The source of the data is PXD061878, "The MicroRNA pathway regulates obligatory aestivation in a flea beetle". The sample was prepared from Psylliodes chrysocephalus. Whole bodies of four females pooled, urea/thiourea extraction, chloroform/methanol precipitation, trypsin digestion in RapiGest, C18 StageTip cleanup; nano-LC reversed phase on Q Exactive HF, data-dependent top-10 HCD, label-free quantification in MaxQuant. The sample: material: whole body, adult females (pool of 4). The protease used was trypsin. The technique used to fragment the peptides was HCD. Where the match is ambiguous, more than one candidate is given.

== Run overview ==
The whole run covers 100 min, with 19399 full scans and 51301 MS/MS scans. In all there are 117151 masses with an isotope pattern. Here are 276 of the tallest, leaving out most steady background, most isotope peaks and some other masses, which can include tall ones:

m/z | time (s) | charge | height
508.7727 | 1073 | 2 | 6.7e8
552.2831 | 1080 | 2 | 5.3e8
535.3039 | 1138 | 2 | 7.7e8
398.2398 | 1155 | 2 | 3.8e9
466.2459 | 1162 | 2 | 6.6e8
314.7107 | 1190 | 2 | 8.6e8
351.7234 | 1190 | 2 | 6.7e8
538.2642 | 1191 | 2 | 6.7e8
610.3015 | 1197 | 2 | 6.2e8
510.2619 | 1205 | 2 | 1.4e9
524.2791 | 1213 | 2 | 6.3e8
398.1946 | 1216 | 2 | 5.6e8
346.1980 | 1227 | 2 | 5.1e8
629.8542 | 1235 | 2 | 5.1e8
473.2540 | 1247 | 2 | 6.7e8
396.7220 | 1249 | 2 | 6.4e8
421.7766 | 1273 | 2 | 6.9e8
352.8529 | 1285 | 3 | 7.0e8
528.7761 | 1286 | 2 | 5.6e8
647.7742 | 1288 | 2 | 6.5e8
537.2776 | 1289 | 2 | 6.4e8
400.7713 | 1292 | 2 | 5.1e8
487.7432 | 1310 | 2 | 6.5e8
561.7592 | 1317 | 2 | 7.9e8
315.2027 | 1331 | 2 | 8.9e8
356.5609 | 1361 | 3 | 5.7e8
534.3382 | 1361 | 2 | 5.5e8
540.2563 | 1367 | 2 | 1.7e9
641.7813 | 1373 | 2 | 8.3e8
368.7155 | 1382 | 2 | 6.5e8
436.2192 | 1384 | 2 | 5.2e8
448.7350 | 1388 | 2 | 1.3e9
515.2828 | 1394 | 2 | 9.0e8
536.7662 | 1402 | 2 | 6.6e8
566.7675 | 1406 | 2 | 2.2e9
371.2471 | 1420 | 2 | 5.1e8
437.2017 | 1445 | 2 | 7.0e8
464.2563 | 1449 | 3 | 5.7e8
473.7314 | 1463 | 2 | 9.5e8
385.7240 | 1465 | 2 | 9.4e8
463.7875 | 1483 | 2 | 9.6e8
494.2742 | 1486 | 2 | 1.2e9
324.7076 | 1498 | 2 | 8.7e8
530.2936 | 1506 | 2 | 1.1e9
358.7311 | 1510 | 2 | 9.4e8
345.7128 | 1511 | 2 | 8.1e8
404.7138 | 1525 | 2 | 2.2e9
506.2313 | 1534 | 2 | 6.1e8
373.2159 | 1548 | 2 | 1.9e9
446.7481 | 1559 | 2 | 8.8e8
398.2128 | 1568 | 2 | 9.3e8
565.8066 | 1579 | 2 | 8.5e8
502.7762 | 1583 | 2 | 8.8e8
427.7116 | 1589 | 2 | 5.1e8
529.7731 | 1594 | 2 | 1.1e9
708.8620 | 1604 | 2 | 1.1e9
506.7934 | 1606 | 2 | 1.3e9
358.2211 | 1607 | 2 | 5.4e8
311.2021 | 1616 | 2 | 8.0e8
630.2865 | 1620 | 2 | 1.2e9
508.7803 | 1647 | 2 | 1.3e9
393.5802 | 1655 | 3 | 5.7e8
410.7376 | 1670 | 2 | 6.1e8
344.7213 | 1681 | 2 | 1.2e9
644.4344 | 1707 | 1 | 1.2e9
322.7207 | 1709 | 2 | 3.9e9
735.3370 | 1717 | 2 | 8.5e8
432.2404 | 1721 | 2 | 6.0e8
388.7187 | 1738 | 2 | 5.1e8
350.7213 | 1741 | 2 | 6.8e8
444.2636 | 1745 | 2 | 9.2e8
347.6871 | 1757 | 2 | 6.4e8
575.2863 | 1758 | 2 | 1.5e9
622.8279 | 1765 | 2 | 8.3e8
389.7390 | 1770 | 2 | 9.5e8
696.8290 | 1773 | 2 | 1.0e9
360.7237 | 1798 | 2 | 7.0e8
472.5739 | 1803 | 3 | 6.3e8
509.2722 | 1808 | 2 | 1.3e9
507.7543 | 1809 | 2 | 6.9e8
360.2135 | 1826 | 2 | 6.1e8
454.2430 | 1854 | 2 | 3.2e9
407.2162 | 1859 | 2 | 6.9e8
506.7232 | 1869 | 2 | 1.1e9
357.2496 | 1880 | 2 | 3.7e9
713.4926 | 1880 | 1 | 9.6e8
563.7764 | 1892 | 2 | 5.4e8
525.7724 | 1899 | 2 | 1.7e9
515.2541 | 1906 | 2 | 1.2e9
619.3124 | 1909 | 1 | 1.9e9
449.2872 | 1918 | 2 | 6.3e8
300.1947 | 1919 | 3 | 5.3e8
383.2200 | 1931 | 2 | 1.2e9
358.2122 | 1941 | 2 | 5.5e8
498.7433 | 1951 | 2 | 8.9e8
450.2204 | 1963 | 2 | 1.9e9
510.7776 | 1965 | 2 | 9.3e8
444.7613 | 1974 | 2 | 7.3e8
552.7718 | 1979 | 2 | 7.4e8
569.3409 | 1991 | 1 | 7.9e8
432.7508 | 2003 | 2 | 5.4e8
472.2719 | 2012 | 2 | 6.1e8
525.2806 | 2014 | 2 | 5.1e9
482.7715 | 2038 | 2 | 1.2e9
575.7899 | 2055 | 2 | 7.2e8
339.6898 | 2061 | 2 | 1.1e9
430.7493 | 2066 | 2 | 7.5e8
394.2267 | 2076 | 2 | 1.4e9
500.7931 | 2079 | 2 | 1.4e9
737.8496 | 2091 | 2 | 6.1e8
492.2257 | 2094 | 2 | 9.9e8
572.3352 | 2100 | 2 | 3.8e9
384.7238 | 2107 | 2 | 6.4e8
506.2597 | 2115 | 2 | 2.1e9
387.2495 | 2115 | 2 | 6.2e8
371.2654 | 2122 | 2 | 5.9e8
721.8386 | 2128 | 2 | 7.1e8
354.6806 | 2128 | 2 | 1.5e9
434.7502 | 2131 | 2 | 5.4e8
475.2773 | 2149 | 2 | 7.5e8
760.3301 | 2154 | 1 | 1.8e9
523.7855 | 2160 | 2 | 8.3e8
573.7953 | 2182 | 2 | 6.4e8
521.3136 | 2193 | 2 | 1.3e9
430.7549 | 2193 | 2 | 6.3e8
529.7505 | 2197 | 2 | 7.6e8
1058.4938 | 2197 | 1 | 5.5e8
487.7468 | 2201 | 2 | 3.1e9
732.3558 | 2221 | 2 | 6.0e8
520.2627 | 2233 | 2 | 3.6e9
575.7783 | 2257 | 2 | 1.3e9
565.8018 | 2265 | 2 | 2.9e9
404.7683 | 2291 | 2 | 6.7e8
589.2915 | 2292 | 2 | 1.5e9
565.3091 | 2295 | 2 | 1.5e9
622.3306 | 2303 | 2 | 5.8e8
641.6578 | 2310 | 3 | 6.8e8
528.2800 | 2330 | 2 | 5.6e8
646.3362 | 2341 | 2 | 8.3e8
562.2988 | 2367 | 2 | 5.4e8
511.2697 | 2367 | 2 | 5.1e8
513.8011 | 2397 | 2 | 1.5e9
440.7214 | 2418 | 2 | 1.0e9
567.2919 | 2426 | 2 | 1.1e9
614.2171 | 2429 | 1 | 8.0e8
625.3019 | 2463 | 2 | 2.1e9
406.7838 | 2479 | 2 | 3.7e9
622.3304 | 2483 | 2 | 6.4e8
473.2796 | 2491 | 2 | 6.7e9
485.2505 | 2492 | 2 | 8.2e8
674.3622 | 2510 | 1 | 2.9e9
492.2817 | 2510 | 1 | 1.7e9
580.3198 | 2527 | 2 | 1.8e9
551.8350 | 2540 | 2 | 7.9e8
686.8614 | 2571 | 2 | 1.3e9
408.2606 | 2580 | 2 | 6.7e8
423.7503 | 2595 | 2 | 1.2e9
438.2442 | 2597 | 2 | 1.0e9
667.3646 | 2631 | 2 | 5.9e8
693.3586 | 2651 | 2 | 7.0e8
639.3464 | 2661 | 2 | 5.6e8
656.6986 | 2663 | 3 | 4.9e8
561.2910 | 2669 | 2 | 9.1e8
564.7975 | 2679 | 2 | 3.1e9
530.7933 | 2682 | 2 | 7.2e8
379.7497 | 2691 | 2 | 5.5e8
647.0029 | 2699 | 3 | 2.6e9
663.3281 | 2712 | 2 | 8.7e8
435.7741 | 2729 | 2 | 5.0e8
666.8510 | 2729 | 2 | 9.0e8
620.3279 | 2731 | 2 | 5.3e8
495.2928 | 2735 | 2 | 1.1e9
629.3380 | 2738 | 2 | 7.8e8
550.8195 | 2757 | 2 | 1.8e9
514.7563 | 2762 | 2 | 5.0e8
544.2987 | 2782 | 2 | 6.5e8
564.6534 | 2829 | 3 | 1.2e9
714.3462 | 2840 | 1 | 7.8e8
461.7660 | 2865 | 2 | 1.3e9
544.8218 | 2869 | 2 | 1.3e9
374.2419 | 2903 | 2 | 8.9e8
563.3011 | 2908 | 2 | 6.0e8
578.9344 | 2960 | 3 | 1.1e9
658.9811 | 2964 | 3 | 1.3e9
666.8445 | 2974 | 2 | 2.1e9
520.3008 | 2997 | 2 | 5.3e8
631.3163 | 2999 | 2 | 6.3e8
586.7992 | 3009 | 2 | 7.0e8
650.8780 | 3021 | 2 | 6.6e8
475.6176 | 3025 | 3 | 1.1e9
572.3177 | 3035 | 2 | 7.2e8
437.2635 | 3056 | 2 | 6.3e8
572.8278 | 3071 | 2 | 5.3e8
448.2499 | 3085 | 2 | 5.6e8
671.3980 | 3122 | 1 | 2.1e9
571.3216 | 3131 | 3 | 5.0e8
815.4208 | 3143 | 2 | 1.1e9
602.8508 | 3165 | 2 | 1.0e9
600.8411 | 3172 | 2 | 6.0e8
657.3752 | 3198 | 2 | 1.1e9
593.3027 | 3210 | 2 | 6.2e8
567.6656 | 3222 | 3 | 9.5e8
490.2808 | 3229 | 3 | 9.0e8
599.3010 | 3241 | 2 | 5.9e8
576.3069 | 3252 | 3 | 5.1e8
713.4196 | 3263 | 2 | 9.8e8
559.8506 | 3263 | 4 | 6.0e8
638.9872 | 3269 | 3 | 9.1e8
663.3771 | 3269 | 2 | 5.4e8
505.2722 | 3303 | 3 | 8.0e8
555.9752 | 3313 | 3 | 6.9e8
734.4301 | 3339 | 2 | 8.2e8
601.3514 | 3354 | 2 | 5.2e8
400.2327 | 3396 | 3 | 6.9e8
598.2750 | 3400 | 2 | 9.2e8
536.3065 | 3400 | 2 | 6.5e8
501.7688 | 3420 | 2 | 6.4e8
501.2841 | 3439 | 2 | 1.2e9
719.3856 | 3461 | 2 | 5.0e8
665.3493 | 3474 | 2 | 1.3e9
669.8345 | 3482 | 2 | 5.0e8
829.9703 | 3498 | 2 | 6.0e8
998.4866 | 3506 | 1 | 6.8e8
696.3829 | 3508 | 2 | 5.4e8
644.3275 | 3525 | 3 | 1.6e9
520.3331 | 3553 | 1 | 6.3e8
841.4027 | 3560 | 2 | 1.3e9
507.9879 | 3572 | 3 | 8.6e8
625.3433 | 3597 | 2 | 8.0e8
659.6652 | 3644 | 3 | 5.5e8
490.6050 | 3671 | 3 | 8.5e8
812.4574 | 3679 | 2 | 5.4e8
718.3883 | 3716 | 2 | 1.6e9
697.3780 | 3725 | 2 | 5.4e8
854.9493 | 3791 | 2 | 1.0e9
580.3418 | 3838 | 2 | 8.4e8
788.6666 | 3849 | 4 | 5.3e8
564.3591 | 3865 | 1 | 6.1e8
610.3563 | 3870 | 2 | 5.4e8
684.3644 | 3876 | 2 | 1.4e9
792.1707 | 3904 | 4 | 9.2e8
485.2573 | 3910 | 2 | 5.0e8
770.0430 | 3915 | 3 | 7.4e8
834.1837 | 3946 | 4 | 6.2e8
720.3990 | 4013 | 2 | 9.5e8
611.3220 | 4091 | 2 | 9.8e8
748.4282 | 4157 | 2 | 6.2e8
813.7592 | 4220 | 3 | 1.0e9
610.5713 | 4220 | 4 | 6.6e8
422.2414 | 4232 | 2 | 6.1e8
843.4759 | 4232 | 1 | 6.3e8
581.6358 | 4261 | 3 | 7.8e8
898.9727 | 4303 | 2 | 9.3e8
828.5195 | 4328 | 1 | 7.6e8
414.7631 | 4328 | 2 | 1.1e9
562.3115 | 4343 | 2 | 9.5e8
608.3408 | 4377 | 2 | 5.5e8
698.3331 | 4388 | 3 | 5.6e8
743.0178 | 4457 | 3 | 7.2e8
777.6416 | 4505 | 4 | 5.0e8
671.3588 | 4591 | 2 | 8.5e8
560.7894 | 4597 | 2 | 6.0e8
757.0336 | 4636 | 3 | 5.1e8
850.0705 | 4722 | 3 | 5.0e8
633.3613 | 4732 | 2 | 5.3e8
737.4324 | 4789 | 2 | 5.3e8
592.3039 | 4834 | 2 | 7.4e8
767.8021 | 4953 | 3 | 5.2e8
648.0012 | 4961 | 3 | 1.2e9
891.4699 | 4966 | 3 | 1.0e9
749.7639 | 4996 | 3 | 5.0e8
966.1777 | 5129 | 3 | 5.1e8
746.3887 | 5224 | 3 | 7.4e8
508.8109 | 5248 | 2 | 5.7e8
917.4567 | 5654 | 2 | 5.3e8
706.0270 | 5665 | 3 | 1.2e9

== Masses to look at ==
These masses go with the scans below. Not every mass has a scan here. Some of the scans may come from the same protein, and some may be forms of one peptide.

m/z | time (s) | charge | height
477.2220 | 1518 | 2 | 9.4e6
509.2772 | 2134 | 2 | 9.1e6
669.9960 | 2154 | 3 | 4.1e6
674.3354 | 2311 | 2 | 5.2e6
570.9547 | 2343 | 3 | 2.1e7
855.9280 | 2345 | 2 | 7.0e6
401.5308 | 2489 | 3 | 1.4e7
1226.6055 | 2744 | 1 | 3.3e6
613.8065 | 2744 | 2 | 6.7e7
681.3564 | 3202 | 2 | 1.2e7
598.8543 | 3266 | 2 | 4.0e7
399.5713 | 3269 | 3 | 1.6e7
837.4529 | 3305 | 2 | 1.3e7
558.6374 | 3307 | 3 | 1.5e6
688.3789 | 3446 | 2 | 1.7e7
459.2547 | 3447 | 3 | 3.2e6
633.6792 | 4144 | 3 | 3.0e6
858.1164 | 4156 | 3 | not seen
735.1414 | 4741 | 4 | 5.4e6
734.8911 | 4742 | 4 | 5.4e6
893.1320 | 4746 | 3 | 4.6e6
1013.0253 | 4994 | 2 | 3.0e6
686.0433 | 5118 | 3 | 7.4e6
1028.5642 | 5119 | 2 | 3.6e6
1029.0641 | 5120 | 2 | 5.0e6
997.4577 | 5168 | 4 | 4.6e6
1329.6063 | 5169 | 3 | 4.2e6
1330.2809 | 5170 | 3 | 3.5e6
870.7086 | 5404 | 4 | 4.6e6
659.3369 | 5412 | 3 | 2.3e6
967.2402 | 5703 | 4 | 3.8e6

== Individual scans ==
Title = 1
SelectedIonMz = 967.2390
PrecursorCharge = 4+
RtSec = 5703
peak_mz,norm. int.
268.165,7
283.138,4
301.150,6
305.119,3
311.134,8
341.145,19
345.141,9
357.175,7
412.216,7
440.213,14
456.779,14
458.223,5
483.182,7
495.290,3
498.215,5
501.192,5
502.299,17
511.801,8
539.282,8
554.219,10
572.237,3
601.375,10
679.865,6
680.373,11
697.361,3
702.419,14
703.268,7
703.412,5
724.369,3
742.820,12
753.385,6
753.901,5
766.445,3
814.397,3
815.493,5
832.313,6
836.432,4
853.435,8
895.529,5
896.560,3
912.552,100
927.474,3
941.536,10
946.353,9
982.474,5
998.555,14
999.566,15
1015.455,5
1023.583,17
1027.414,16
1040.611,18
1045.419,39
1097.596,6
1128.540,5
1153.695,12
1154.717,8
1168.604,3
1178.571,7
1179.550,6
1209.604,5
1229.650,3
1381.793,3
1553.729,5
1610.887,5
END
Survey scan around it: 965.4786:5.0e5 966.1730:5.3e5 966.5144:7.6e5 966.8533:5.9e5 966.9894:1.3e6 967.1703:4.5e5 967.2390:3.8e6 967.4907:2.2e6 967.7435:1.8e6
Peak annotations: none
Proposed peptide: not identified

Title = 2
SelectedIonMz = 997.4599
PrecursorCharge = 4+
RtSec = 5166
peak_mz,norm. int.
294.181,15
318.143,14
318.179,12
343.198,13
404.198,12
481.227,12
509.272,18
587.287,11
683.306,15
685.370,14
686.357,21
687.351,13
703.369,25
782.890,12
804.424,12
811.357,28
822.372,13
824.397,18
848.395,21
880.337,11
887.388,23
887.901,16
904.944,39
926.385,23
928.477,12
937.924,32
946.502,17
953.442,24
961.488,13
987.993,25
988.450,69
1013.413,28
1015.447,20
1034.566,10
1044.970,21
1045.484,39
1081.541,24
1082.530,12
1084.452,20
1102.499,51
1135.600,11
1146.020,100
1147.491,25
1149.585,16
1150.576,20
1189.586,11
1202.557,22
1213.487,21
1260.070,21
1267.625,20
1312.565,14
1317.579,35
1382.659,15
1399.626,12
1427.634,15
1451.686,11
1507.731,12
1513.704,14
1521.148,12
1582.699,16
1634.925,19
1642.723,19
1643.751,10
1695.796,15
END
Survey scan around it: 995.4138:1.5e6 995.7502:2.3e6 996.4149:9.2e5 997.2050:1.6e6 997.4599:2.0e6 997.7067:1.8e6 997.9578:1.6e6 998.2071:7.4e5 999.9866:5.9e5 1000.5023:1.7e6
Peak annotations: y2+ 294.181, y4+ 509.272, y6+ 824.397, y7+ 953.442, y8+ 1081.541, y10+ 1267.625, y11+ 1382.659, y12+ 1513.704, y13+ 1642.723, y14++ 887.388, y15++ 937.924, y16++ 988.450, y17++ 1044.970, y18++ 1102.499, y19++ 1146.020, y20++ 1202.557, y21++ 1260.070, y22++ 1317.579, y24++ 1427.634, b4+ 343.198, b7+ 703.369, b8+ 804.424, b10+ 946.502, b13+ 1189.586, b16+ 1582.699, b17+ 1695.796, b6-NH3+ 587.287, b7-H2O+ 685.370, b7-NH3+ 686.357, b10-H2O+ 928.477
Proposed peptide: GLATFNVTAAGEGYDDLSDLTTMEMDSVKEWESQFK as its M+1 isotope
How sure: confident, 99%

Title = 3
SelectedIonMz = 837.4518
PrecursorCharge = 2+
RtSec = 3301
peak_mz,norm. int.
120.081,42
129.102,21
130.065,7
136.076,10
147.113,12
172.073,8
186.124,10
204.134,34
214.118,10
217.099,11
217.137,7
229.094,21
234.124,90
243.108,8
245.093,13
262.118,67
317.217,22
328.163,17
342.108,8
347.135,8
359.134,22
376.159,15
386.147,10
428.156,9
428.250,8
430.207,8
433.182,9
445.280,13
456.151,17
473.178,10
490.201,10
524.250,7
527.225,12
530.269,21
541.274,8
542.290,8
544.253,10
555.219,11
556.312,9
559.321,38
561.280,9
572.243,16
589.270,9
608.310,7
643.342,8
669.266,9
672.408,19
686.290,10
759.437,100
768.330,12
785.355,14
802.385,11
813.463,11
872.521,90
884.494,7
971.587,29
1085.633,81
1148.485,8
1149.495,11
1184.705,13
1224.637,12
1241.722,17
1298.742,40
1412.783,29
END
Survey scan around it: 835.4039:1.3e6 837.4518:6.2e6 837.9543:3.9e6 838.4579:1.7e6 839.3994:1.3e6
Peak annotations: y1+ 147.113, y2+ 204.134, y3+ 317.217, y4+ 445.280, y5+ 559.321, y6+ 672.408, y7+ 759.437, y8+ 872.521, y9+ 971.587, y10+ 1085.633, y11+ 1184.705, y12+ 1241.722, y13+ 1298.742, y14+ 1412.783, b2+ 262.118, b3+ 376.159, b4+ 433.182, b5+ 490.201, b6+ 589.270, b8+ 802.385, y1-H2O+ 129.102, y2-H2O+ 186.124, y4-NH3+ 428.250, y5-NH3+ 542.290, b2-NH3+ 245.093, b3-NH3+ 359.134, b5-NH3+ 473.178, b6-NH3+ 572.243, b7-NH3+ 686.290, b8-NH3+ 785.355, a2+ 234.124, a6+ 561.280, internal NG 172.073, internal VN 214.118, internal NGG 229.094, internal NQ 243.108, internal NGGV 328.163, imm F 120.081
Proposed peptide: NFNGGVNVISLNQLGK
How sure: confident, 99%
Probable co-eluting peptide: FIHLSALNASETPNEAGLLPNGSR, charge 3, m/z 836.77; its peaks: y5+ 530.269, y8+ 813.463, y9+ 884.494, y12+ 1224.637

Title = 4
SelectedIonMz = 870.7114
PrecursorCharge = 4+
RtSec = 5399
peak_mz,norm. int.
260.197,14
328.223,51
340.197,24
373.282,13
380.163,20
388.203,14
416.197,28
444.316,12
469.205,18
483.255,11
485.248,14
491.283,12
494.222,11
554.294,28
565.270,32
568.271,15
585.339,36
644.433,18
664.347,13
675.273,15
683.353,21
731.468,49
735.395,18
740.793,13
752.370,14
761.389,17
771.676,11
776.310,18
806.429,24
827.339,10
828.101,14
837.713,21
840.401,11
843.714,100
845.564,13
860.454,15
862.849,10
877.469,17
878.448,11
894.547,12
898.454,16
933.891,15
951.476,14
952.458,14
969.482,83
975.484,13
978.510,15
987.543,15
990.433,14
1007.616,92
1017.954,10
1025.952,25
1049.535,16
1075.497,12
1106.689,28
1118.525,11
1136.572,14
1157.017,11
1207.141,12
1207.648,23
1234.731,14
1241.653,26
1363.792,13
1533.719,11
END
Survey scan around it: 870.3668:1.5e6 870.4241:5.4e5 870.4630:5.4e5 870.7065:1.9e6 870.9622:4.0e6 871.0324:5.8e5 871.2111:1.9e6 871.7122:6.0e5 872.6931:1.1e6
Peak annotations: y2+ 260.197, y3+ 373.282, y4+ 444.316, y6+ 644.433, y7+ 731.468, y9+ 1007.616, y10+ 1106.689, y11+ 1234.731, y12+ 1363.792, y23++ 1207.141, b5+ 416.197, b8+ 683.353, b10+ 898.454, b11+ 969.482, b17+ 1533.719, b9-H2O+ 752.370, b11-H2O+ 951.476, b11-NH3+ 952.458, a5+ 388.203, internal PGLSQ 483.255, internal PPPSD 494.222, internal PGLSQA 554.294, y23++ isotope 1207.648
Proposed peptide: LGGGMPGLSQAPPPSDAPVVDTAEQVYISSLALLK as its M+1 isotope
How sure: probable, 90%

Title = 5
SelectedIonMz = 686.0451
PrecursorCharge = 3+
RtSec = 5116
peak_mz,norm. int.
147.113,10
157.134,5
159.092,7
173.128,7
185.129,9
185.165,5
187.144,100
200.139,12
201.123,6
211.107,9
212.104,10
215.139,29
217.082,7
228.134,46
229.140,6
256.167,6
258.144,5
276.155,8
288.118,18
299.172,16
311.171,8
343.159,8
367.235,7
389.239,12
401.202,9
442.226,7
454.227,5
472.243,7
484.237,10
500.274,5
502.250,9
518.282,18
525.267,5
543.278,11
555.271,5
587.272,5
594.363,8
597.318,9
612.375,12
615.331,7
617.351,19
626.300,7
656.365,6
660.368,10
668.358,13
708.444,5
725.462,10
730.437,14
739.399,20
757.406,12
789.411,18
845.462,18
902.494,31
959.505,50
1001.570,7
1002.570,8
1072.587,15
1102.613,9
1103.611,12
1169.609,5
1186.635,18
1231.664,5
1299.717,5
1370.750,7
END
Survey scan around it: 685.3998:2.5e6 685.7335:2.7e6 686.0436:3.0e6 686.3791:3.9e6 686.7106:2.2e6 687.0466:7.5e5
Peak annotations: y1+ 147.113, y2+ 276.155, y3+ 389.239, y4+ 518.282, y5+ 617.351, y6+ 730.437, y7+ 845.462, y8+ 959.505, y9+ 1072.587, y10+ 1186.635, y11+ 1299.717, y12+ 1370.750, b2+ 215.139, b5+ 502.250, b6+ 615.331, b8+ 757.406, y2-H2O+ 258.144, y4-H2O+ 500.274, y10-NH3+ 1169.609, b5-H2O+ 484.237, b6-H2O+ 597.318, b7-H2O+ 668.358, b8-H2O+ 739.399, a2+ 187.144, internal AL-CO 157.134, internal AL 185.129, internal TD 217.082, internal ALA 256.167, internal TDA 288.118, internal IND 343.159, internal ITDA 401.202, internal NDLV 442.226
Proposed peptide: TITDALAALNINDLVELEK
How sure: confident, 99%
Probable co-eluting peptide: VQALTVIVQTVIENTGGALK, charge 3, m/z 685.40; its peaks: b2+ 228.134, b3+ 299.172, b6+ 612.375, y7+ 660.368, y8+ 789.411, y9+ 902.494, y11+ 1102.613

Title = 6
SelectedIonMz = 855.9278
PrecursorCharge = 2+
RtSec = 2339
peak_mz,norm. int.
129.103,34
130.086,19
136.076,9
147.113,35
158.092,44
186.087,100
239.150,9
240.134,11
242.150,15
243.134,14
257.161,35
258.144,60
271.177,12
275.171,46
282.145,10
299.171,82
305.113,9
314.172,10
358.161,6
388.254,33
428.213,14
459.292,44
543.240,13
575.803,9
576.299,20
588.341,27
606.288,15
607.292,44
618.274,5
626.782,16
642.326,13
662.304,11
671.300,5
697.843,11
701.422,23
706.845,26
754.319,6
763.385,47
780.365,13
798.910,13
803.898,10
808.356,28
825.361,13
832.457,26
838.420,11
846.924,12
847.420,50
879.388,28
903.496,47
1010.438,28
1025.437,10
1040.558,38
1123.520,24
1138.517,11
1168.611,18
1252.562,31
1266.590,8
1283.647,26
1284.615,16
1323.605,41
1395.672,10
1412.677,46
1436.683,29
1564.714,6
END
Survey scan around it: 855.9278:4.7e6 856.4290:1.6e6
Peak annotations: y1+ 147.113, y2+ 275.171, y3+ 388.254, y4+ 459.292, y5+ 588.341, y6+ 701.422, y7+ 832.457, y8+ 903.496, y9+ 1040.558, y10+ 1168.611, y11+ 1283.647, y11++ 642.326, y12+ 1412.677, y12++ 706.845, y13++ 763.385, y14++ 798.910, b2+ 186.087, b3+ 299.171, b4+ 428.213, b5+ 543.240, b6+ 671.300, b7+ 808.356, b8+ 879.388, b9+ 1010.438, b10+ 1123.520, b11+ 1252.562, b11++ 626.782, b12+ 1323.605, b12++ 662.304, b13+ 1436.683, y1-H2O+ 129.103, y1-NH3+ 130.086, y2-H2O+ 257.161, y2-NH3+ 258.144, y10-H2O++ 575.803, y10-NH3++ 576.299, y12-NH3+ 1395.672, y12-H2O++ 697.843, b3-NH3+ 282.145, b11-NH3++ 618.274, a2+ 158.092, a3+ 271.177, a7+ 780.365, prec-H2O++ 846.924, prec-NH3++ 847.420, internal LQ 242.150, internal IE 243.134, internal AIE 314.172, internal IED 358.161
Proposed peptide: NAIEDQHAMLEALQK
How sure: confident, 99%

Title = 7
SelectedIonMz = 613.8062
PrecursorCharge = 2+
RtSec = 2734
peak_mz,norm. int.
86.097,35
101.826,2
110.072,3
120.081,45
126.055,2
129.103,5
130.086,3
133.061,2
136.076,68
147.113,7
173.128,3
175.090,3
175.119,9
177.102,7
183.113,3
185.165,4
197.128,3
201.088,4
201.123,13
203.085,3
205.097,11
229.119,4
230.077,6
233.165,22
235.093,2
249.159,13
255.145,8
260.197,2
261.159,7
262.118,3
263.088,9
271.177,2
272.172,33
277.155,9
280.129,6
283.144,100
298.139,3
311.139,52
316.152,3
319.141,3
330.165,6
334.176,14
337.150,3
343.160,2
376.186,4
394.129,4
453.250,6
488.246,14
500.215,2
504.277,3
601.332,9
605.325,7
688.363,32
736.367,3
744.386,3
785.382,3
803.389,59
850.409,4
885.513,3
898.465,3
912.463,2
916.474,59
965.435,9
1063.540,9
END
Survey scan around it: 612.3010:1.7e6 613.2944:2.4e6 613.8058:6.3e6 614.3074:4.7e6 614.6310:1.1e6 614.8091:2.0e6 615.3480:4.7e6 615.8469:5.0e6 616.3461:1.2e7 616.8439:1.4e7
Peak annotations: y1+ 175.119, y2+ 272.172, y4+ 488.246, y5+ 601.332, y6+ 688.363, y7+ 803.389, y8+ 916.474, y9+ 1063.540, b2+ 311.139, y2-NH3+ 255.145, y7-H2O+ 785.382, y8-H2O+ 898.465, a2+ 283.144, internal SL-CO 173.128, internal SL-H2O 183.113, internal SL 201.123, internal ID 229.119, internal FI-CO 233.165, internal FI 261.159, internal IDS-H2O 298.139, internal IDS 316.152, internal LSE 330.165, internal FID 376.186, imm L/I 86.097, imm F 120.081, imm Y 136.076
Proposed peptide: YFIDSLSEPR
How sure: confident, 99%

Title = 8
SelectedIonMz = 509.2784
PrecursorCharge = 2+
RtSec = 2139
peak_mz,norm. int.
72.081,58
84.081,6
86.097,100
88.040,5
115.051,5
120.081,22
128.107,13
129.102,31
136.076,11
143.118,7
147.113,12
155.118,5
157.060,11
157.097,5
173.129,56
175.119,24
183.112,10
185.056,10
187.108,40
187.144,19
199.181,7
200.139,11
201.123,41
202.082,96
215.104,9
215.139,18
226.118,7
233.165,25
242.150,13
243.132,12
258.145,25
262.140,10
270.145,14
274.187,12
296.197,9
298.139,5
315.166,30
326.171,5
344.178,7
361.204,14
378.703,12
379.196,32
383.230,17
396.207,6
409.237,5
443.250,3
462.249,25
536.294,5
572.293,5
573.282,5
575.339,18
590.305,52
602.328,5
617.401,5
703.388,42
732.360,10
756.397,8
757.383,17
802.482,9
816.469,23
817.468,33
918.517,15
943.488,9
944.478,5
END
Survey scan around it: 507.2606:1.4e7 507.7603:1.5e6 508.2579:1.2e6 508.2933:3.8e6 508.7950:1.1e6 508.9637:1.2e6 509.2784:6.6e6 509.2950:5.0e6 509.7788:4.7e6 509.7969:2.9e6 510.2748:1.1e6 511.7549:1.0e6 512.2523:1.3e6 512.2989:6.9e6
Peak annotations: y1+ 175.119, y3+ 462.249, y4+ 590.305, y5+ 703.388, y6+ 816.469, b2+ 202.082, b3+ 315.166, y4-H2O+ 572.293, y4-NH3+ 573.282, b2-NH3+ 185.056, b3-NH3+ 298.139, imm L/I 86.097
Proposed peptide: SNLLQTWR
How sure: confident, 99%

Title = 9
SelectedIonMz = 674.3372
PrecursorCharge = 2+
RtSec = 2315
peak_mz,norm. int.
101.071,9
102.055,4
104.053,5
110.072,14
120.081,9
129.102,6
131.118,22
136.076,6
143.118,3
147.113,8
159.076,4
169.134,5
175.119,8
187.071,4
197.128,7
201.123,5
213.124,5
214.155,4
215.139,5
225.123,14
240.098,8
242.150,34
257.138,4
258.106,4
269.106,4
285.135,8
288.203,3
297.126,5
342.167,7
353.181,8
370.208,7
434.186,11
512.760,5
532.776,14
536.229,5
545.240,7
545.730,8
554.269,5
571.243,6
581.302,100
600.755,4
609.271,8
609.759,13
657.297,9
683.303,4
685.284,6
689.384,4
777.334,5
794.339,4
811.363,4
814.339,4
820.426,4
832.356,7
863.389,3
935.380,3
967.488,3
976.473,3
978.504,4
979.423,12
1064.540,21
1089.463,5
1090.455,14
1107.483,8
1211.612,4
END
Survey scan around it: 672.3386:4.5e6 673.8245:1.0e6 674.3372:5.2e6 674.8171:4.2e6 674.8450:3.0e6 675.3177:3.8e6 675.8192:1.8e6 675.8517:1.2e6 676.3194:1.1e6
Peak annotations: y1+ 147.113, y6+ 689.384, y7+ 820.426, y8+ 967.488, y9+ 1064.540, y9++ 532.776, y10++ 581.302, b2+ 187.071, y1-H2O+ 129.102, a2+ 159.076, imm Q 101.071, imm E 102.055, imm M 104.053, imm F 120.081
Proposed peptide: GEPPFMAQETLK
How sure: confident, 99%

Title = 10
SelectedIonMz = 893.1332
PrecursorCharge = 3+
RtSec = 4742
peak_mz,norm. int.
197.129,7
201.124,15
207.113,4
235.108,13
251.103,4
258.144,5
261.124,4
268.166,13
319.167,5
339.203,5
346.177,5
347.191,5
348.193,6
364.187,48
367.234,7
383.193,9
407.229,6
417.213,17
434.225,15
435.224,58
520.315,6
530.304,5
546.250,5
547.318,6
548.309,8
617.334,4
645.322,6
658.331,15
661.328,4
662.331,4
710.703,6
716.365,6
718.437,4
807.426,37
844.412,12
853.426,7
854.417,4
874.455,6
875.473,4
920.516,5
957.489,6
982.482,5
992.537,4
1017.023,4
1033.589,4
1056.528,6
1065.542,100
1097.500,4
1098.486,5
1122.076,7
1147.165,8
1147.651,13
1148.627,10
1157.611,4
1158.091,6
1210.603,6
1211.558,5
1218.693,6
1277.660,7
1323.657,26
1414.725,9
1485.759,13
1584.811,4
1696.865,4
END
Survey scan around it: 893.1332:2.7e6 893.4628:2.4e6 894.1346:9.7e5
Peak annotations: y3+ 347.191, y4+ 434.225, y5+ 547.318, y7+ 807.426, y8+ 920.516, y9+ 1033.589, y10+ 1148.627, y11+ 1277.660, y12+ 1414.725, y13+ 1485.759, y14+ 1584.811, y15++ 874.455, y18++ 1017.023, y19++ 1065.542, y20++ 1122.076, y21++ 1157.611, b2+ 201.124, b3+ 364.187, b4+ 435.224, b5+ 548.309, y2-H2O+ 258.144, y19-H2O++ 1056.528, b3-H2O+ 346.177, b4-H2O+ 417.213, b5-H2O+ 530.304, a4+ 407.229, a5+ 520.315, internal YA-CO 207.113, internal YA 235.108, internal PY 261.124, internal IPG 268.166, internal AIPG 339.203, internal LYA 348.193, internal PGLD 383.193, internal PGLDYV 645.322
Proposed peptide: SLYAIPGLDYVAHEDIIPYISAEK
How sure: confident, 99%

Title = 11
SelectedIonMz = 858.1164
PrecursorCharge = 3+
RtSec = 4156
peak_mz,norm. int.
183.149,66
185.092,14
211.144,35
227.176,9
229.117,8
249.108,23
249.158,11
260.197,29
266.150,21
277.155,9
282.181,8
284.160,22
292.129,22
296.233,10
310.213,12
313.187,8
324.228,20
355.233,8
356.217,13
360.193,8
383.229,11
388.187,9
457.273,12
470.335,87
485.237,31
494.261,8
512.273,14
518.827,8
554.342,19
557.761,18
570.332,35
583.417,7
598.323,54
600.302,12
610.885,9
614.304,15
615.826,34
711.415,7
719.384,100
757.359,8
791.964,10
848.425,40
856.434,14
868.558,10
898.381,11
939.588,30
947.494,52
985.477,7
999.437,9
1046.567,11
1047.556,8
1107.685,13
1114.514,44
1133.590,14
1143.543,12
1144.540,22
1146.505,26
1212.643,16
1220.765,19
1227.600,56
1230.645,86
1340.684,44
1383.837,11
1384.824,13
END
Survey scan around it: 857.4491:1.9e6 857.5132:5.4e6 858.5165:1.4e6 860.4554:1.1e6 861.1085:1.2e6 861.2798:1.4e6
Peak annotations: y7+ 719.384, y7++ 360.193, y8+ 848.425, y9+ 947.494, y10+ 1046.567, y11+ 1133.590, y12+ 1230.645, y12++ 615.826, b2+ 292.129, b6+ 757.359, b7+ 856.434, b8+ 985.477, b9+ 1114.514, b9++ 557.761, b10+ 1227.600, b10++ 614.304, b11+ 1340.684, y12-H2O+ 1212.643, internal IP-CO 183.149, internal PS 185.092, internal IP 211.144, internal II 227.176, internal VE 229.117, internal PSV-H2O 266.150, internal PSV 284.160, internal IIP 324.228, internal EII 356.217, internal PSVV 383.229, internal PSVVE 512.273
Proposed peptide: YQNTLHVEEIIPSVVEPSFGVGR as its M+2 isotope
How sure: confident, 99%

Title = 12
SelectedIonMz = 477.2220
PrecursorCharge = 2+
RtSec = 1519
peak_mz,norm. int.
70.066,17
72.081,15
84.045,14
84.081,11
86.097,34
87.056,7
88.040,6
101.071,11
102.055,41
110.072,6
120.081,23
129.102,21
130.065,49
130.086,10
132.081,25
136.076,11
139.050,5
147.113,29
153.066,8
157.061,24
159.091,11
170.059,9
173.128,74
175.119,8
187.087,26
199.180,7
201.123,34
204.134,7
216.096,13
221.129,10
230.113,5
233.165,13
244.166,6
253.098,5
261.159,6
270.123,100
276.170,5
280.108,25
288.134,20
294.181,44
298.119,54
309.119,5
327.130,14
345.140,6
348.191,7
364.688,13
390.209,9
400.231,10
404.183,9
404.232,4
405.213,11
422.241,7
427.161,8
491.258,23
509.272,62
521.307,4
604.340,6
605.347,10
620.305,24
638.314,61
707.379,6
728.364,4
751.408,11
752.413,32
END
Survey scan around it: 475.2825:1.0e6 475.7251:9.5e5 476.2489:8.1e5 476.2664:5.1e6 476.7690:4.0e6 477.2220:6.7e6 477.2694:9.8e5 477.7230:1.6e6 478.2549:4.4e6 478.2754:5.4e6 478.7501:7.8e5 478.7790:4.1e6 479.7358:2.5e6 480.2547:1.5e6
Peak annotations: y1+ 147.113, y2+ 294.181, y3+ 422.241, y4+ 509.272, y5+ 638.314, y1-H2O+ 129.102, y1-NH3+ 130.086, y2-H2O+ 276.170, y3-H2O+ 404.232, y3-NH3+ 405.213, y4-H2O+ 491.258, y5-H2O+ 620.305, y6-NH3++ 404.183, b2-H2O+ 298.119, b3-H2O+ 427.161, a1+ 102.055, a2+ 288.134, internal ESQ-H2O 327.130, internal ESQ 345.140, imm E-H2O 84.045, imm K-NH3 84.081, imm Q 101.071, imm F 120.081, imm W 159.091
Proposed peptide: EWESQFK
How sure: confident, 99%

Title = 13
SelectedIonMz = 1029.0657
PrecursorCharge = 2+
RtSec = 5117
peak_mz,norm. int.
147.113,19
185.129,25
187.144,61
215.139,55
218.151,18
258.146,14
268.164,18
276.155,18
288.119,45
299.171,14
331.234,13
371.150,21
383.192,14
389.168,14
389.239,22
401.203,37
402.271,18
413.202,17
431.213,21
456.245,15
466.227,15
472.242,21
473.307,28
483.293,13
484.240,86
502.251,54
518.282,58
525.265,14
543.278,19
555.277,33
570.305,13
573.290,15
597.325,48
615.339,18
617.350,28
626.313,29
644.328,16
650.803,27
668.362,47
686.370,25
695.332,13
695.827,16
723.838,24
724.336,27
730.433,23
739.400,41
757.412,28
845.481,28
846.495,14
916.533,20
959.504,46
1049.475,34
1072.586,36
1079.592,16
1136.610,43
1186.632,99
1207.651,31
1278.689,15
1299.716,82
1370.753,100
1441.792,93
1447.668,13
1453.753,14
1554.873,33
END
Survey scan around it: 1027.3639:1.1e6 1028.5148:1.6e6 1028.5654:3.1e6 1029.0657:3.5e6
Peak annotations: y1+ 147.113, y2+ 276.155, y3+ 389.239, y4+ 518.282, y5+ 617.350, y6+ 730.433, y8+ 959.504, y9+ 1072.586, y10+ 1186.632, y11+ 1299.716, y12+ 1370.753, y13+ 1441.792, y14+ 1554.873, b2+ 215.139, b4+ 431.213, b5+ 502.251, b6+ 615.339, b7+ 686.370, b8+ 757.412, y2-H2O+ 258.146, b4-H2O+ 413.202, b5-H2O+ 484.240, b6-H2O+ 597.325, b7-H2O+ 668.362, b8-H2O+ 739.400, a2+ 187.144, internal AL 185.129, internal TDA 288.119, internal ALN 299.171, internal ITDA 401.203, internal INDL 456.245
Proposed peptide: TITDALAALNINDLVELEK as its M+1 isotope
How sure: confident, 99%

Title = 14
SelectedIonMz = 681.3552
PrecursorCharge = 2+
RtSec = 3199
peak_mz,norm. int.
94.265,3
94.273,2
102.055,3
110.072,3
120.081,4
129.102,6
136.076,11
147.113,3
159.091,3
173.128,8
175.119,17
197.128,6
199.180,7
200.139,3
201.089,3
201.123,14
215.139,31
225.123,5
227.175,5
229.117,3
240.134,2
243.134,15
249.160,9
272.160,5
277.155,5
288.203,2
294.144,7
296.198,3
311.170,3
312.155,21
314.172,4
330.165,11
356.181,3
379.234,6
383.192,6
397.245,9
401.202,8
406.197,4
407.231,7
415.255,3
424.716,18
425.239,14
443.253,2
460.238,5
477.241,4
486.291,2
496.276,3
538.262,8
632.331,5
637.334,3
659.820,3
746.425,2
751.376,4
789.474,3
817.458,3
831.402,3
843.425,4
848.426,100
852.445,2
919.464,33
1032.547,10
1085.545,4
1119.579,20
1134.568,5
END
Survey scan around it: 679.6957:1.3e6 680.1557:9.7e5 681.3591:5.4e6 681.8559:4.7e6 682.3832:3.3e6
Peak annotations: y1+ 175.119, y4+ 538.262, y5+ 637.334, y6+ 751.376, y7+ 848.426, y7++ 424.716, y8+ 919.464, y8++ 460.238, y9+ 1032.547, y10+ 1119.579, b2+ 243.134, b3+ 330.165, b4+ 443.253, y7-NH3+ 831.402, b2-H2O+ 225.123, b3-H2O+ 312.155, b4-H2O+ 425.239, b5-H2O+ 496.276, a1+ 102.055, a2+ 215.139, a4+ 415.255, internal LS-CO 173.128, internal LS 201.123, internal SLA 272.160, internal PNV 311.170, imm F 120.081
Proposed peptide: ELSLAPNVTFDR
How sure: confident, 99%

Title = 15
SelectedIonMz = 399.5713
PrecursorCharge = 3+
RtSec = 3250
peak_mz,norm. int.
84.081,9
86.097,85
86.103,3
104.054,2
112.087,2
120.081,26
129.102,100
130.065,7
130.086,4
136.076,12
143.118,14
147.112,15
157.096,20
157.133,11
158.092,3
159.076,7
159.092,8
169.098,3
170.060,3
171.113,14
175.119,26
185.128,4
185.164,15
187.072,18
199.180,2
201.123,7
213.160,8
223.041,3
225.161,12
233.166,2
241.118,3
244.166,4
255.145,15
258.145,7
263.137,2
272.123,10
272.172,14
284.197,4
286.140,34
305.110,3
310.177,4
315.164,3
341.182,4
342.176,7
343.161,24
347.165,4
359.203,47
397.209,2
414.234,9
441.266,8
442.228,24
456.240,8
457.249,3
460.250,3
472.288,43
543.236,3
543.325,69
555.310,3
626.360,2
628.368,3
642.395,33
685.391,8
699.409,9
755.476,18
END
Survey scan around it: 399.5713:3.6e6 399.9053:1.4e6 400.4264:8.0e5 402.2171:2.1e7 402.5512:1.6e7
Peak annotations: y1+ 175.119, y2+ 272.172, y3+ 359.203, y4+ 472.288, y5+ 543.325, y6+ 642.395, y7+ 755.476, b2+ 157.096, b3+ 272.123, b4+ 343.161, b5+ 442.228, b6+ 555.310, y1-NH3+ 158.092, y2-NH3+ 255.145, y3-NH3+ 342.176, a2+ 129.102, a4+ 315.164, a5+ 414.234, internal AV-CO 143.118, internal AI-CO 157.133, internal DA-CO 159.076, internal AV 171.113, internal AI 185.128, internal VI-CO 185.164, internal DA 187.072, internal IS 201.123, internal VI 213.160, internal AVI 284.197, internal VDA 286.140, imm L/I 86.097, imm R-NH3 112.087
Proposed peptide: GVDAVIVAISPR
How sure: confident, 99%

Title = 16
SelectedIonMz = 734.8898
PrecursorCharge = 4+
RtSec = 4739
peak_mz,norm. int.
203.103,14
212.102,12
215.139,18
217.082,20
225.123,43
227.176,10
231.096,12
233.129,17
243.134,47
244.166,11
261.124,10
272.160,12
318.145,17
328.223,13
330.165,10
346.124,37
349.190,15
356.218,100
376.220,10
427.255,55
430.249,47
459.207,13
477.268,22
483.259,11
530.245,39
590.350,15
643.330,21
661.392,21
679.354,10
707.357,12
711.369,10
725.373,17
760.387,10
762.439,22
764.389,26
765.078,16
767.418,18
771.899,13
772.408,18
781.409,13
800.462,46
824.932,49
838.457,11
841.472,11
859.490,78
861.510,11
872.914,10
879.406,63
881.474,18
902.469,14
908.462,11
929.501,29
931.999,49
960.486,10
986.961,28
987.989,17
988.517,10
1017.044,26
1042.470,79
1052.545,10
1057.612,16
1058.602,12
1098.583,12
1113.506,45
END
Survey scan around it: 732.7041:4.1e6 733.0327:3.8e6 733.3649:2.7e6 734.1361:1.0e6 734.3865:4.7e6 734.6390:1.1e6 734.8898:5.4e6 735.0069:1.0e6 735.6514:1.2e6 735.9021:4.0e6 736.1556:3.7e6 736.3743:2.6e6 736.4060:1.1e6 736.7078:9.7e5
Peak annotations: y7+ 800.462, y8+ 929.501, y9+ 1057.612, y13++ 767.418, y14++ 824.932, y15++ 881.474, y16++ 931.999, y18++ 1017.044, y19++ 1098.583, y20+++ 765.078, b2+ 217.082, b3+ 346.124, b4+ 459.207, b5+ 530.245, b6+ 643.330, internal GIT 272.160, internal PYG 318.145, internal ITI 328.223, internal TID 330.165, internal EIAI 427.255
Proposed peptide: TDEIAIPYGITIDFDTLKEPNTVTLR as its M+1 isotope
How sure: confident, 99%

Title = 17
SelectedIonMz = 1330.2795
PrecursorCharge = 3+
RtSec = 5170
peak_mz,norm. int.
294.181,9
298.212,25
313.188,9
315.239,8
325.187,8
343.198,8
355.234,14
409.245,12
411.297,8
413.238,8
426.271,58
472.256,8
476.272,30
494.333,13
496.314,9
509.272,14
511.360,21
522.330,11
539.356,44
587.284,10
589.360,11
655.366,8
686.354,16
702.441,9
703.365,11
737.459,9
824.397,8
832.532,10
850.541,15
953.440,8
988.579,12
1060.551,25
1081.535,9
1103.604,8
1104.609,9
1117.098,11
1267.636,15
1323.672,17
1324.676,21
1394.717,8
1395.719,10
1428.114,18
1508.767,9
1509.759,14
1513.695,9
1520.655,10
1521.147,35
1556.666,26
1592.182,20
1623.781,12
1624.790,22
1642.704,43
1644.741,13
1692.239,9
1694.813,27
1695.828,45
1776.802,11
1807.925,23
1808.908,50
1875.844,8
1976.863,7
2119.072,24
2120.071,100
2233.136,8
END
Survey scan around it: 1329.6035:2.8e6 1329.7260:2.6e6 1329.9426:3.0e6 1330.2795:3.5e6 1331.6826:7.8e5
Peak annotations: y2+ 294.181, y4+ 509.272, y6+ 824.397, y7+ 953.440, y8+ 1081.535, y10+ 1267.636, y12+ 1513.695, y26++ 1520.655, b4+ 343.198, b7+ 703.365, b4-H2O+ 325.187, b5-H2O+ 472.256, b6-NH3+ 587.284, b7-NH3+ 686.354, y26++ isotope 1521.147
Proposed peptide: GLATFNVTAAGEGYDDLSDLTTMEMDSVKEWESQFK as its M+3 isotope
How sure: probable, 90%

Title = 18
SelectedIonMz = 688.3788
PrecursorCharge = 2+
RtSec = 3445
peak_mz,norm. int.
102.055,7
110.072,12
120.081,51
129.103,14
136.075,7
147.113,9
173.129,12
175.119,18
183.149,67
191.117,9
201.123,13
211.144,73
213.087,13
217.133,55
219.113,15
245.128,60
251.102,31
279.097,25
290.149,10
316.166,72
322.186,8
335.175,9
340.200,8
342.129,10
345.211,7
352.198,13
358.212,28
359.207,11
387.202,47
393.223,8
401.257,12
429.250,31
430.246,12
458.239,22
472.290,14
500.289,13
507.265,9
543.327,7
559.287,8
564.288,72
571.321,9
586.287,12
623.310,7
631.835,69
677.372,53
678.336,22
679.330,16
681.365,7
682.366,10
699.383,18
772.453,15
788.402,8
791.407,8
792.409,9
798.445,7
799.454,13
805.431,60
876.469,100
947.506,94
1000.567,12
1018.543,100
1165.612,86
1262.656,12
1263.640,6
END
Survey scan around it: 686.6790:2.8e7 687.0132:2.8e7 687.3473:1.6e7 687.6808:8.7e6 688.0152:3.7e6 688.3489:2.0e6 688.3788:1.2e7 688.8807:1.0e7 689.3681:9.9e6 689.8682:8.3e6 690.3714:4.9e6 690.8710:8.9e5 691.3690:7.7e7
Peak annotations: y1+ 175.119, y2+ 322.186, y3+ 393.223, y4+ 507.265, y5+ 564.288, y6+ 677.372, y7+ 805.431, y8+ 876.469, y9+ 947.506, y10+ 1018.543, y11+ 1165.612, y12+ 1262.656, y12++ 631.835, b2+ 211.144, b3+ 358.212, b4+ 429.250, b5+ 500.289, b6+ 571.321, b7+ 699.383, y7-NH3+ 788.402, b3-H2O+ 340.200, b7-H2O+ 681.365, a2+ 183.149, a4+ 401.257, a5+ 472.290, a6+ 543.327, internal FA-CO 191.117, internal PF-CO 217.133, internal FA 219.113, internal PF 245.128, internal FAA 290.149, internal PFA 316.166, internal PFAA 387.202, internal PFAAA 458.239, imm F 120.081
Proposed peptide: LPFAAAQIGNAFR
How sure: confident, 99%

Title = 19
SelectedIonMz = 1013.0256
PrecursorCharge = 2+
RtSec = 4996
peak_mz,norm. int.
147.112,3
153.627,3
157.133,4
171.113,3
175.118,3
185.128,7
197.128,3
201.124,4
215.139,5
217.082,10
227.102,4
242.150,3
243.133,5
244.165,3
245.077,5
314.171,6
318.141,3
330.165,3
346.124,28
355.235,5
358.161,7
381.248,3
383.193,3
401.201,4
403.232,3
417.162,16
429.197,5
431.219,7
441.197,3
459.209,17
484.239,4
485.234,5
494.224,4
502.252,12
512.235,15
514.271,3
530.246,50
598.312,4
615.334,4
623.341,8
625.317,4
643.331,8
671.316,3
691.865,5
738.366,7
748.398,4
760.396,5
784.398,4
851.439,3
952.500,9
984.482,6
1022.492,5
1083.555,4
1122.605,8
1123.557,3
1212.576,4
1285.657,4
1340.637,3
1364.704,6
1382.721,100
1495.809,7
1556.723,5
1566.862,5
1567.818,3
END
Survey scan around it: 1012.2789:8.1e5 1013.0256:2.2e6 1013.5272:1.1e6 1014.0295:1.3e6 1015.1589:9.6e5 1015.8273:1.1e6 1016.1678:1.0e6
Peak annotations: y1+ 147.112, y5+ 623.341, y6+ 738.366, y8+ 952.500, y10+ 1122.605, y11+ 1285.657, y12+ 1382.721, y12++ 691.865, y13+ 1495.809, y13++ 748.398, b2+ 217.082, b3+ 346.124, b4+ 459.209, b5+ 530.246, b6+ 643.331, y12-H2O+ 1364.704, b4-H2O+ 441.197, b5-H2O+ 512.235, b6-H2O+ 625.317, a5+ 502.252, a6+ 615.334, internal IA-CO 157.133, internal GI 171.113, internal IA 185.128, internal IT-H2O 197.128, internal IT 215.139, internal EI 243.133, internal DE 245.077, internal EIA 314.171, internal TID 330.165, internal DEI 358.161, internal DEIA 429.197
Proposed peptide: TDEIAIPYGITIDFDTLK
How sure: confident, 99%

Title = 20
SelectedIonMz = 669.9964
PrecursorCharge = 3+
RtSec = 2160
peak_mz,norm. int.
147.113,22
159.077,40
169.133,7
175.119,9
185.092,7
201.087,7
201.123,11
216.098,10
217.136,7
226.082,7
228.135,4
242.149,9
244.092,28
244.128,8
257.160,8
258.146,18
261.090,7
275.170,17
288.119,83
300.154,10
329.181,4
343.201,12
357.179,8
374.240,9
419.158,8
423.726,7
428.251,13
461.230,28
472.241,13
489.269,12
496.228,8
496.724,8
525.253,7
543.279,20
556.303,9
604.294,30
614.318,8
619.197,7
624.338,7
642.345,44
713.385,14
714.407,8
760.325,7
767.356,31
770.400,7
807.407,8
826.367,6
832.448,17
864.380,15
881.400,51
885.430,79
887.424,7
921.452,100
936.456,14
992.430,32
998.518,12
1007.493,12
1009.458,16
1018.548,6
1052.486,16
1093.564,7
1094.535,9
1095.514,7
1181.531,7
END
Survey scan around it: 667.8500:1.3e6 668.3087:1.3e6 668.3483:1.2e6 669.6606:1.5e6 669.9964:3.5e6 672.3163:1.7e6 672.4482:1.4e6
Peak annotations: y1+ 147.113, y2+ 275.170, y3+ 374.240, y4+ 489.269, y5+ 604.294, y6+ 767.356, y7+ 881.400, y8+ 1009.458, b2+ 244.128, b3+ 343.201, b4+ 472.241, b5+ 543.279, b6+ 642.345, b7+ 713.385, b8+ 770.400, b9+ 885.430, b10+ 998.518, y2-H2O+ 257.160, y2-NH3+ 258.146, y7-NH3+ 864.380, y8-NH3+ 992.430, y8-H2O++ 496.228, y8-NH3++ 496.724, b6-H2O+ 624.338, internal EA 201.087, internal VQ 228.135, internal IQ 242.149, internal AGD 244.092, internal VEA 300.154, internal DIQ 357.179, internal KVEA 428.251
Proposed peptide: DKVEAVAGDIQNYDDVQK as its M+1 isotope
How sure: confident, 99%

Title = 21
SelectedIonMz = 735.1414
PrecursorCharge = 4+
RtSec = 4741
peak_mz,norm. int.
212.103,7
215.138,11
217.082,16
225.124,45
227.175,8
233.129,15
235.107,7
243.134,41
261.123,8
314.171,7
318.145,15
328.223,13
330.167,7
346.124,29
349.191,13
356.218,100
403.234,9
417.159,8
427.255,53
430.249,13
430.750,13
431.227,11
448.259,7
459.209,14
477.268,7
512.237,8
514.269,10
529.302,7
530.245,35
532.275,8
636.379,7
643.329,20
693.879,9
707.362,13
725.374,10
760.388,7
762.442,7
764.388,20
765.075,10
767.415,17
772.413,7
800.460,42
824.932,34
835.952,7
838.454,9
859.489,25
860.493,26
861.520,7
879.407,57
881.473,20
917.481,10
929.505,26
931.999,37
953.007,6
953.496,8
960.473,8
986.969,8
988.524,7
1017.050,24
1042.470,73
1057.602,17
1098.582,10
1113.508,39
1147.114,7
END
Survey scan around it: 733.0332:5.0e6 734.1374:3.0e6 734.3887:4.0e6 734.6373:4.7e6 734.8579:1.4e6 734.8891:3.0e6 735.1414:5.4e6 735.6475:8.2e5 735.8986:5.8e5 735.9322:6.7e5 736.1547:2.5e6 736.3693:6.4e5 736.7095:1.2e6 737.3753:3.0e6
Peak annotations: y7+ 800.460, y8+ 929.505, y9+ 1057.602, y9++ 529.302, y12++ 693.879, y13++ 767.415, y14++ 824.932, y15++ 881.473, y16++ 931.999, y18++ 1017.050, y19++ 1098.582, y20++ 1147.114, y20+++ 765.075, b2+ 217.082, b3+ 346.124, b4+ 459.209, b5+ 530.245, b6+ 643.329, b9+ 960.473, b5-H2O+ 512.237, internal EIA 314.171, internal PYG 318.145, internal ITI 328.223, internal TID 330.167, internal EIAI 427.255, internal IPYG 431.227, internal PYGIT 532.275
Proposed peptide: TDEIAIPYGITIDFDTLKEPNTVTLR as its M+2 isotope
How sure: confident, 99%

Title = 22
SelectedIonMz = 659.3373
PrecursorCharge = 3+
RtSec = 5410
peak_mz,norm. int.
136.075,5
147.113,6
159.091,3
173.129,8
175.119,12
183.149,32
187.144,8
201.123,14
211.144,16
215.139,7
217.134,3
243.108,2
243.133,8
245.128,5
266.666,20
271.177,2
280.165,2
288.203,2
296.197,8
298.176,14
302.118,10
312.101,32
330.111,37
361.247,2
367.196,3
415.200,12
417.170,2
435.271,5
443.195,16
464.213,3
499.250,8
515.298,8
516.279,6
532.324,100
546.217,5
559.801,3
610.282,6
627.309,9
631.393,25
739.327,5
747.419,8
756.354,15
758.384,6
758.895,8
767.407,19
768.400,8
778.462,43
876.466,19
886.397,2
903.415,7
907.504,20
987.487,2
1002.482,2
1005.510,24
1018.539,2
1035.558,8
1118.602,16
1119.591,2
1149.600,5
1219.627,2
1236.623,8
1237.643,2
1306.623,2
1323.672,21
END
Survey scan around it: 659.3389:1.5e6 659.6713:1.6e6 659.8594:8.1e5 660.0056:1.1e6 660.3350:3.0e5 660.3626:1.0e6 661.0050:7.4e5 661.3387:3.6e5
Peak annotations: y1+ 175.119, y2+ 288.203, y3+ 435.271, y4+ 532.324, y4++ 266.666, y5+ 631.393, y6+ 778.462, y7+ 907.504, y8+ 1035.558, y9+ 1149.600, y11+ 1323.672, y13++ 767.407, b3+ 330.111, b4+ 443.195, y2-NH3+ 271.177, y4-NH3+ 515.298, y8-NH3+ 1018.539, y13-NH3++ 758.895, b3-H2O+ 312.101, a3+ 302.118, a4+ 415.200, internal LS-CO 173.129, internal LP-CO 183.149, internal LS 201.123, internal LP 211.144, internal PF-CO 217.134, internal NQ 243.108, internal PF 245.128, internal PLS-H2O 280.165, internal PLS 298.176, internal SSNQ 417.170, internal PLSSN 499.250, internal PLSSNQ 627.309
Proposed peptide: C(+39.99)SVLPLSSNQEFVPFIR
How sure: likely, 70%

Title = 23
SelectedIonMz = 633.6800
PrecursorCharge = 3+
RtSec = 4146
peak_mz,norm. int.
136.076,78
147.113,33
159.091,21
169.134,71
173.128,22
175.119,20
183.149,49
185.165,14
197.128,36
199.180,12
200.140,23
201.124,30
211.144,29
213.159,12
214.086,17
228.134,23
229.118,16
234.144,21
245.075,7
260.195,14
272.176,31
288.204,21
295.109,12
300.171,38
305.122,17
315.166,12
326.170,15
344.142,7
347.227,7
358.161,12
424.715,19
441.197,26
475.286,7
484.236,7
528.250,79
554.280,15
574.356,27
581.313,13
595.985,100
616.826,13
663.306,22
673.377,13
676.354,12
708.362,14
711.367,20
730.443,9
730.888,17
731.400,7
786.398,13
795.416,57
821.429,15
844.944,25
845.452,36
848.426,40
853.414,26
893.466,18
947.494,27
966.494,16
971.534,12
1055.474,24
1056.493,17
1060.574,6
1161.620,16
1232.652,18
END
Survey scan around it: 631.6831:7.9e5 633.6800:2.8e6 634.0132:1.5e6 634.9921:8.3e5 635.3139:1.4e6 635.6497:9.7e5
Peak annotations: none
Proposed peptide: unassigned

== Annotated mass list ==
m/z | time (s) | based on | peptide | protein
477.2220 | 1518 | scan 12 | EWESQFK | Cytochrome b5 heme-binding domain-containing protein (A0A9P0GAU6)
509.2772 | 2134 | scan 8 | SNLLQTWR | Glycine--tRNA ligase (A0A9P0CVW5)
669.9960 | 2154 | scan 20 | DKVEAVAGDIQNYDDVQK as its M+1 isotope | NAD(P)-binding domain-containing protein (A0A9P0D575)
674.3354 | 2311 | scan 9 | GEPPFMAQETLK | ApaG domain-containing protein (A0A9P0GDQ0)
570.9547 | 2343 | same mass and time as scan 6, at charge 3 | NAIEDQHAMLEALQK | NAD(P)-binding domain-containing protein (A0A9P0D575)
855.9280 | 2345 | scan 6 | NAIEDQHAMLEALQK | NAD(P)-binding domain-containing protein (A0A9P0D575)
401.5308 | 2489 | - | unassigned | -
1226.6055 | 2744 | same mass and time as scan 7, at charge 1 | YFIDSLSEPR | NAD(P)-binding domain-containing protein (A0A9P0D575)
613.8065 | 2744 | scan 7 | YFIDSLSEPR | NAD(P)-binding domain-containing protein (A0A9P0D575)
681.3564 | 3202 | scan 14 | ELSLAPNVTFDR | Glycine--tRNA ligase (A0A9P0CVW5)
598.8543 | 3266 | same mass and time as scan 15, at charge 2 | GVDAVIVAISPR | NAD(P)-binding domain-containing protein (A0A9P0D575)
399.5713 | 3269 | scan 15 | GVDAVIVAISPR | NAD(P)-binding domain-containing protein (A0A9P0D575)
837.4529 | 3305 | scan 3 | NFNGGVNVISLNQLGK | NAD(P)-binding domain-containing protein (A0A9P0D575)
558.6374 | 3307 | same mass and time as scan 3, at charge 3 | NFNGGVNVISLNQLGK | NAD(P)-binding domain-containing protein (A0A9P0D575)
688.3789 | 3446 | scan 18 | LPFAAAQIGNAFR | Glycine--tRNA ligase (A0A9P0CVW5)
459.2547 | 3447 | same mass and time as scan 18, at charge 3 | LPFAAAQIGNAFR | Glycine--tRNA ligase (A0A9P0CVW5)
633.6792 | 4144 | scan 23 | unassigned | -
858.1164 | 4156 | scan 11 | YQNTLHVEEIIPSVVEPSFGVGR as its M+2 isotope | Glycine--tRNA ligase (A0A9P0CVW5)
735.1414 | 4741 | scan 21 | TDEIAIPYGITIDFDTLKEPNTVTLR as its M+2 isotope | Glycine--tRNA ligase (A0A9P0CVW5)
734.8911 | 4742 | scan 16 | TDEIAIPYGITIDFDTLKEPNTVTLR as its M+1 isotope | Glycine--tRNA ligase (A0A9P0CVW5)
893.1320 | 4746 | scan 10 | SLYAIPGLDYVAHEDIIPYISAEK | ApaG domain-containing protein (A0A9P0GDQ0)
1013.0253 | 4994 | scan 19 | TDEIAIPYGITIDFDTLK | Glycine--tRNA ligase (A0A9P0CVW5)
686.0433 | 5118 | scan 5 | TITDALAALNINDLVELEK | Glycine--tRNA ligase (A0A9P0CVW5)
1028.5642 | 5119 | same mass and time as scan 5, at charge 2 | TITDALAALNINDLVELEK | Glycine--tRNA ligase (A0A9P0CVW5)
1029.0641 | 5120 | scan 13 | TITDALAALNINDLVELEK as its M+1 isotope | Glycine--tRNA ligase (A0A9P0CVW5)
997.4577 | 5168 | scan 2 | GLATFNVTAAGEGYDDLSDLTTMEMDSVKEWESQFK as its M+1 isotope | Cytochrome b5 heme-binding domain-containing protein (A0A9P0GAU6)
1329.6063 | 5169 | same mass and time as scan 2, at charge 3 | GLATFNVTAAGEGYDDLSDLTTMEMDSVKEWESQFK as its M+1 isotope | Cytochrome b5 heme-binding domain-containing protein (A0A9P0GAU6)
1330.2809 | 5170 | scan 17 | GLATFNVTAAGEGYDDLSDLTTMEMDSVKEWESQFK as its M+3 isotope | Cytochrome b5 heme-binding domain-containing protein (A0A9P0GAU6)
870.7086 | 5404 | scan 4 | LGGGMPGLSQAPPPSDAPVVDTAEQVYISSLALLK as its M+1 isotope | 26S proteasome non-ATPase regulatory subunit 14 (A0A9P0CV26)
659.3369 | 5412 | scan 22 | C(+39.99)SVLPLSSNQEFVPFIR (uncertain) | Glycine--tRNA ligase (A0A9P0CVW5), if the peptide is right
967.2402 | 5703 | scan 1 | unassigned | -

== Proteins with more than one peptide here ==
- Scans 2, 12 and 17: 2 peptides of Cytochrome b5 heme-binding domain-containing protein (PSYICH_LOCUS7240, A0A9P0GAU6). These scans cover residues 123-158 of its 202 residues.
- Scans 3, 6, 7, 15 and 20: 5 peptides of NAD(P)-binding domain-containing protein (PSYICH_LOCUS11810, A0A9P0D575). These scans cover residues 76-93, 97-108, 157-171 and 204-229 of its 249 residues.
- Scans 5, 8, 11, 13, 14, 16, 18, 19 and 21: 7 peptides of Glycine--tRNA ligase (PSYICH_LOCUS5758, A0A9P0CVW5). These scans cover residues 115-126, 164-171, 324-336, 519-537, 566-588 and 666-691 of its 738 residues. Scan 22 may belong here too.
- Scans 9 and 10: 2 peptides of ApaG domain-containing protein (PSYICH_LOCUS12739, A0A9P0GDQ0). These scans cover residues 130-153 and 171-182 of its 332 residues.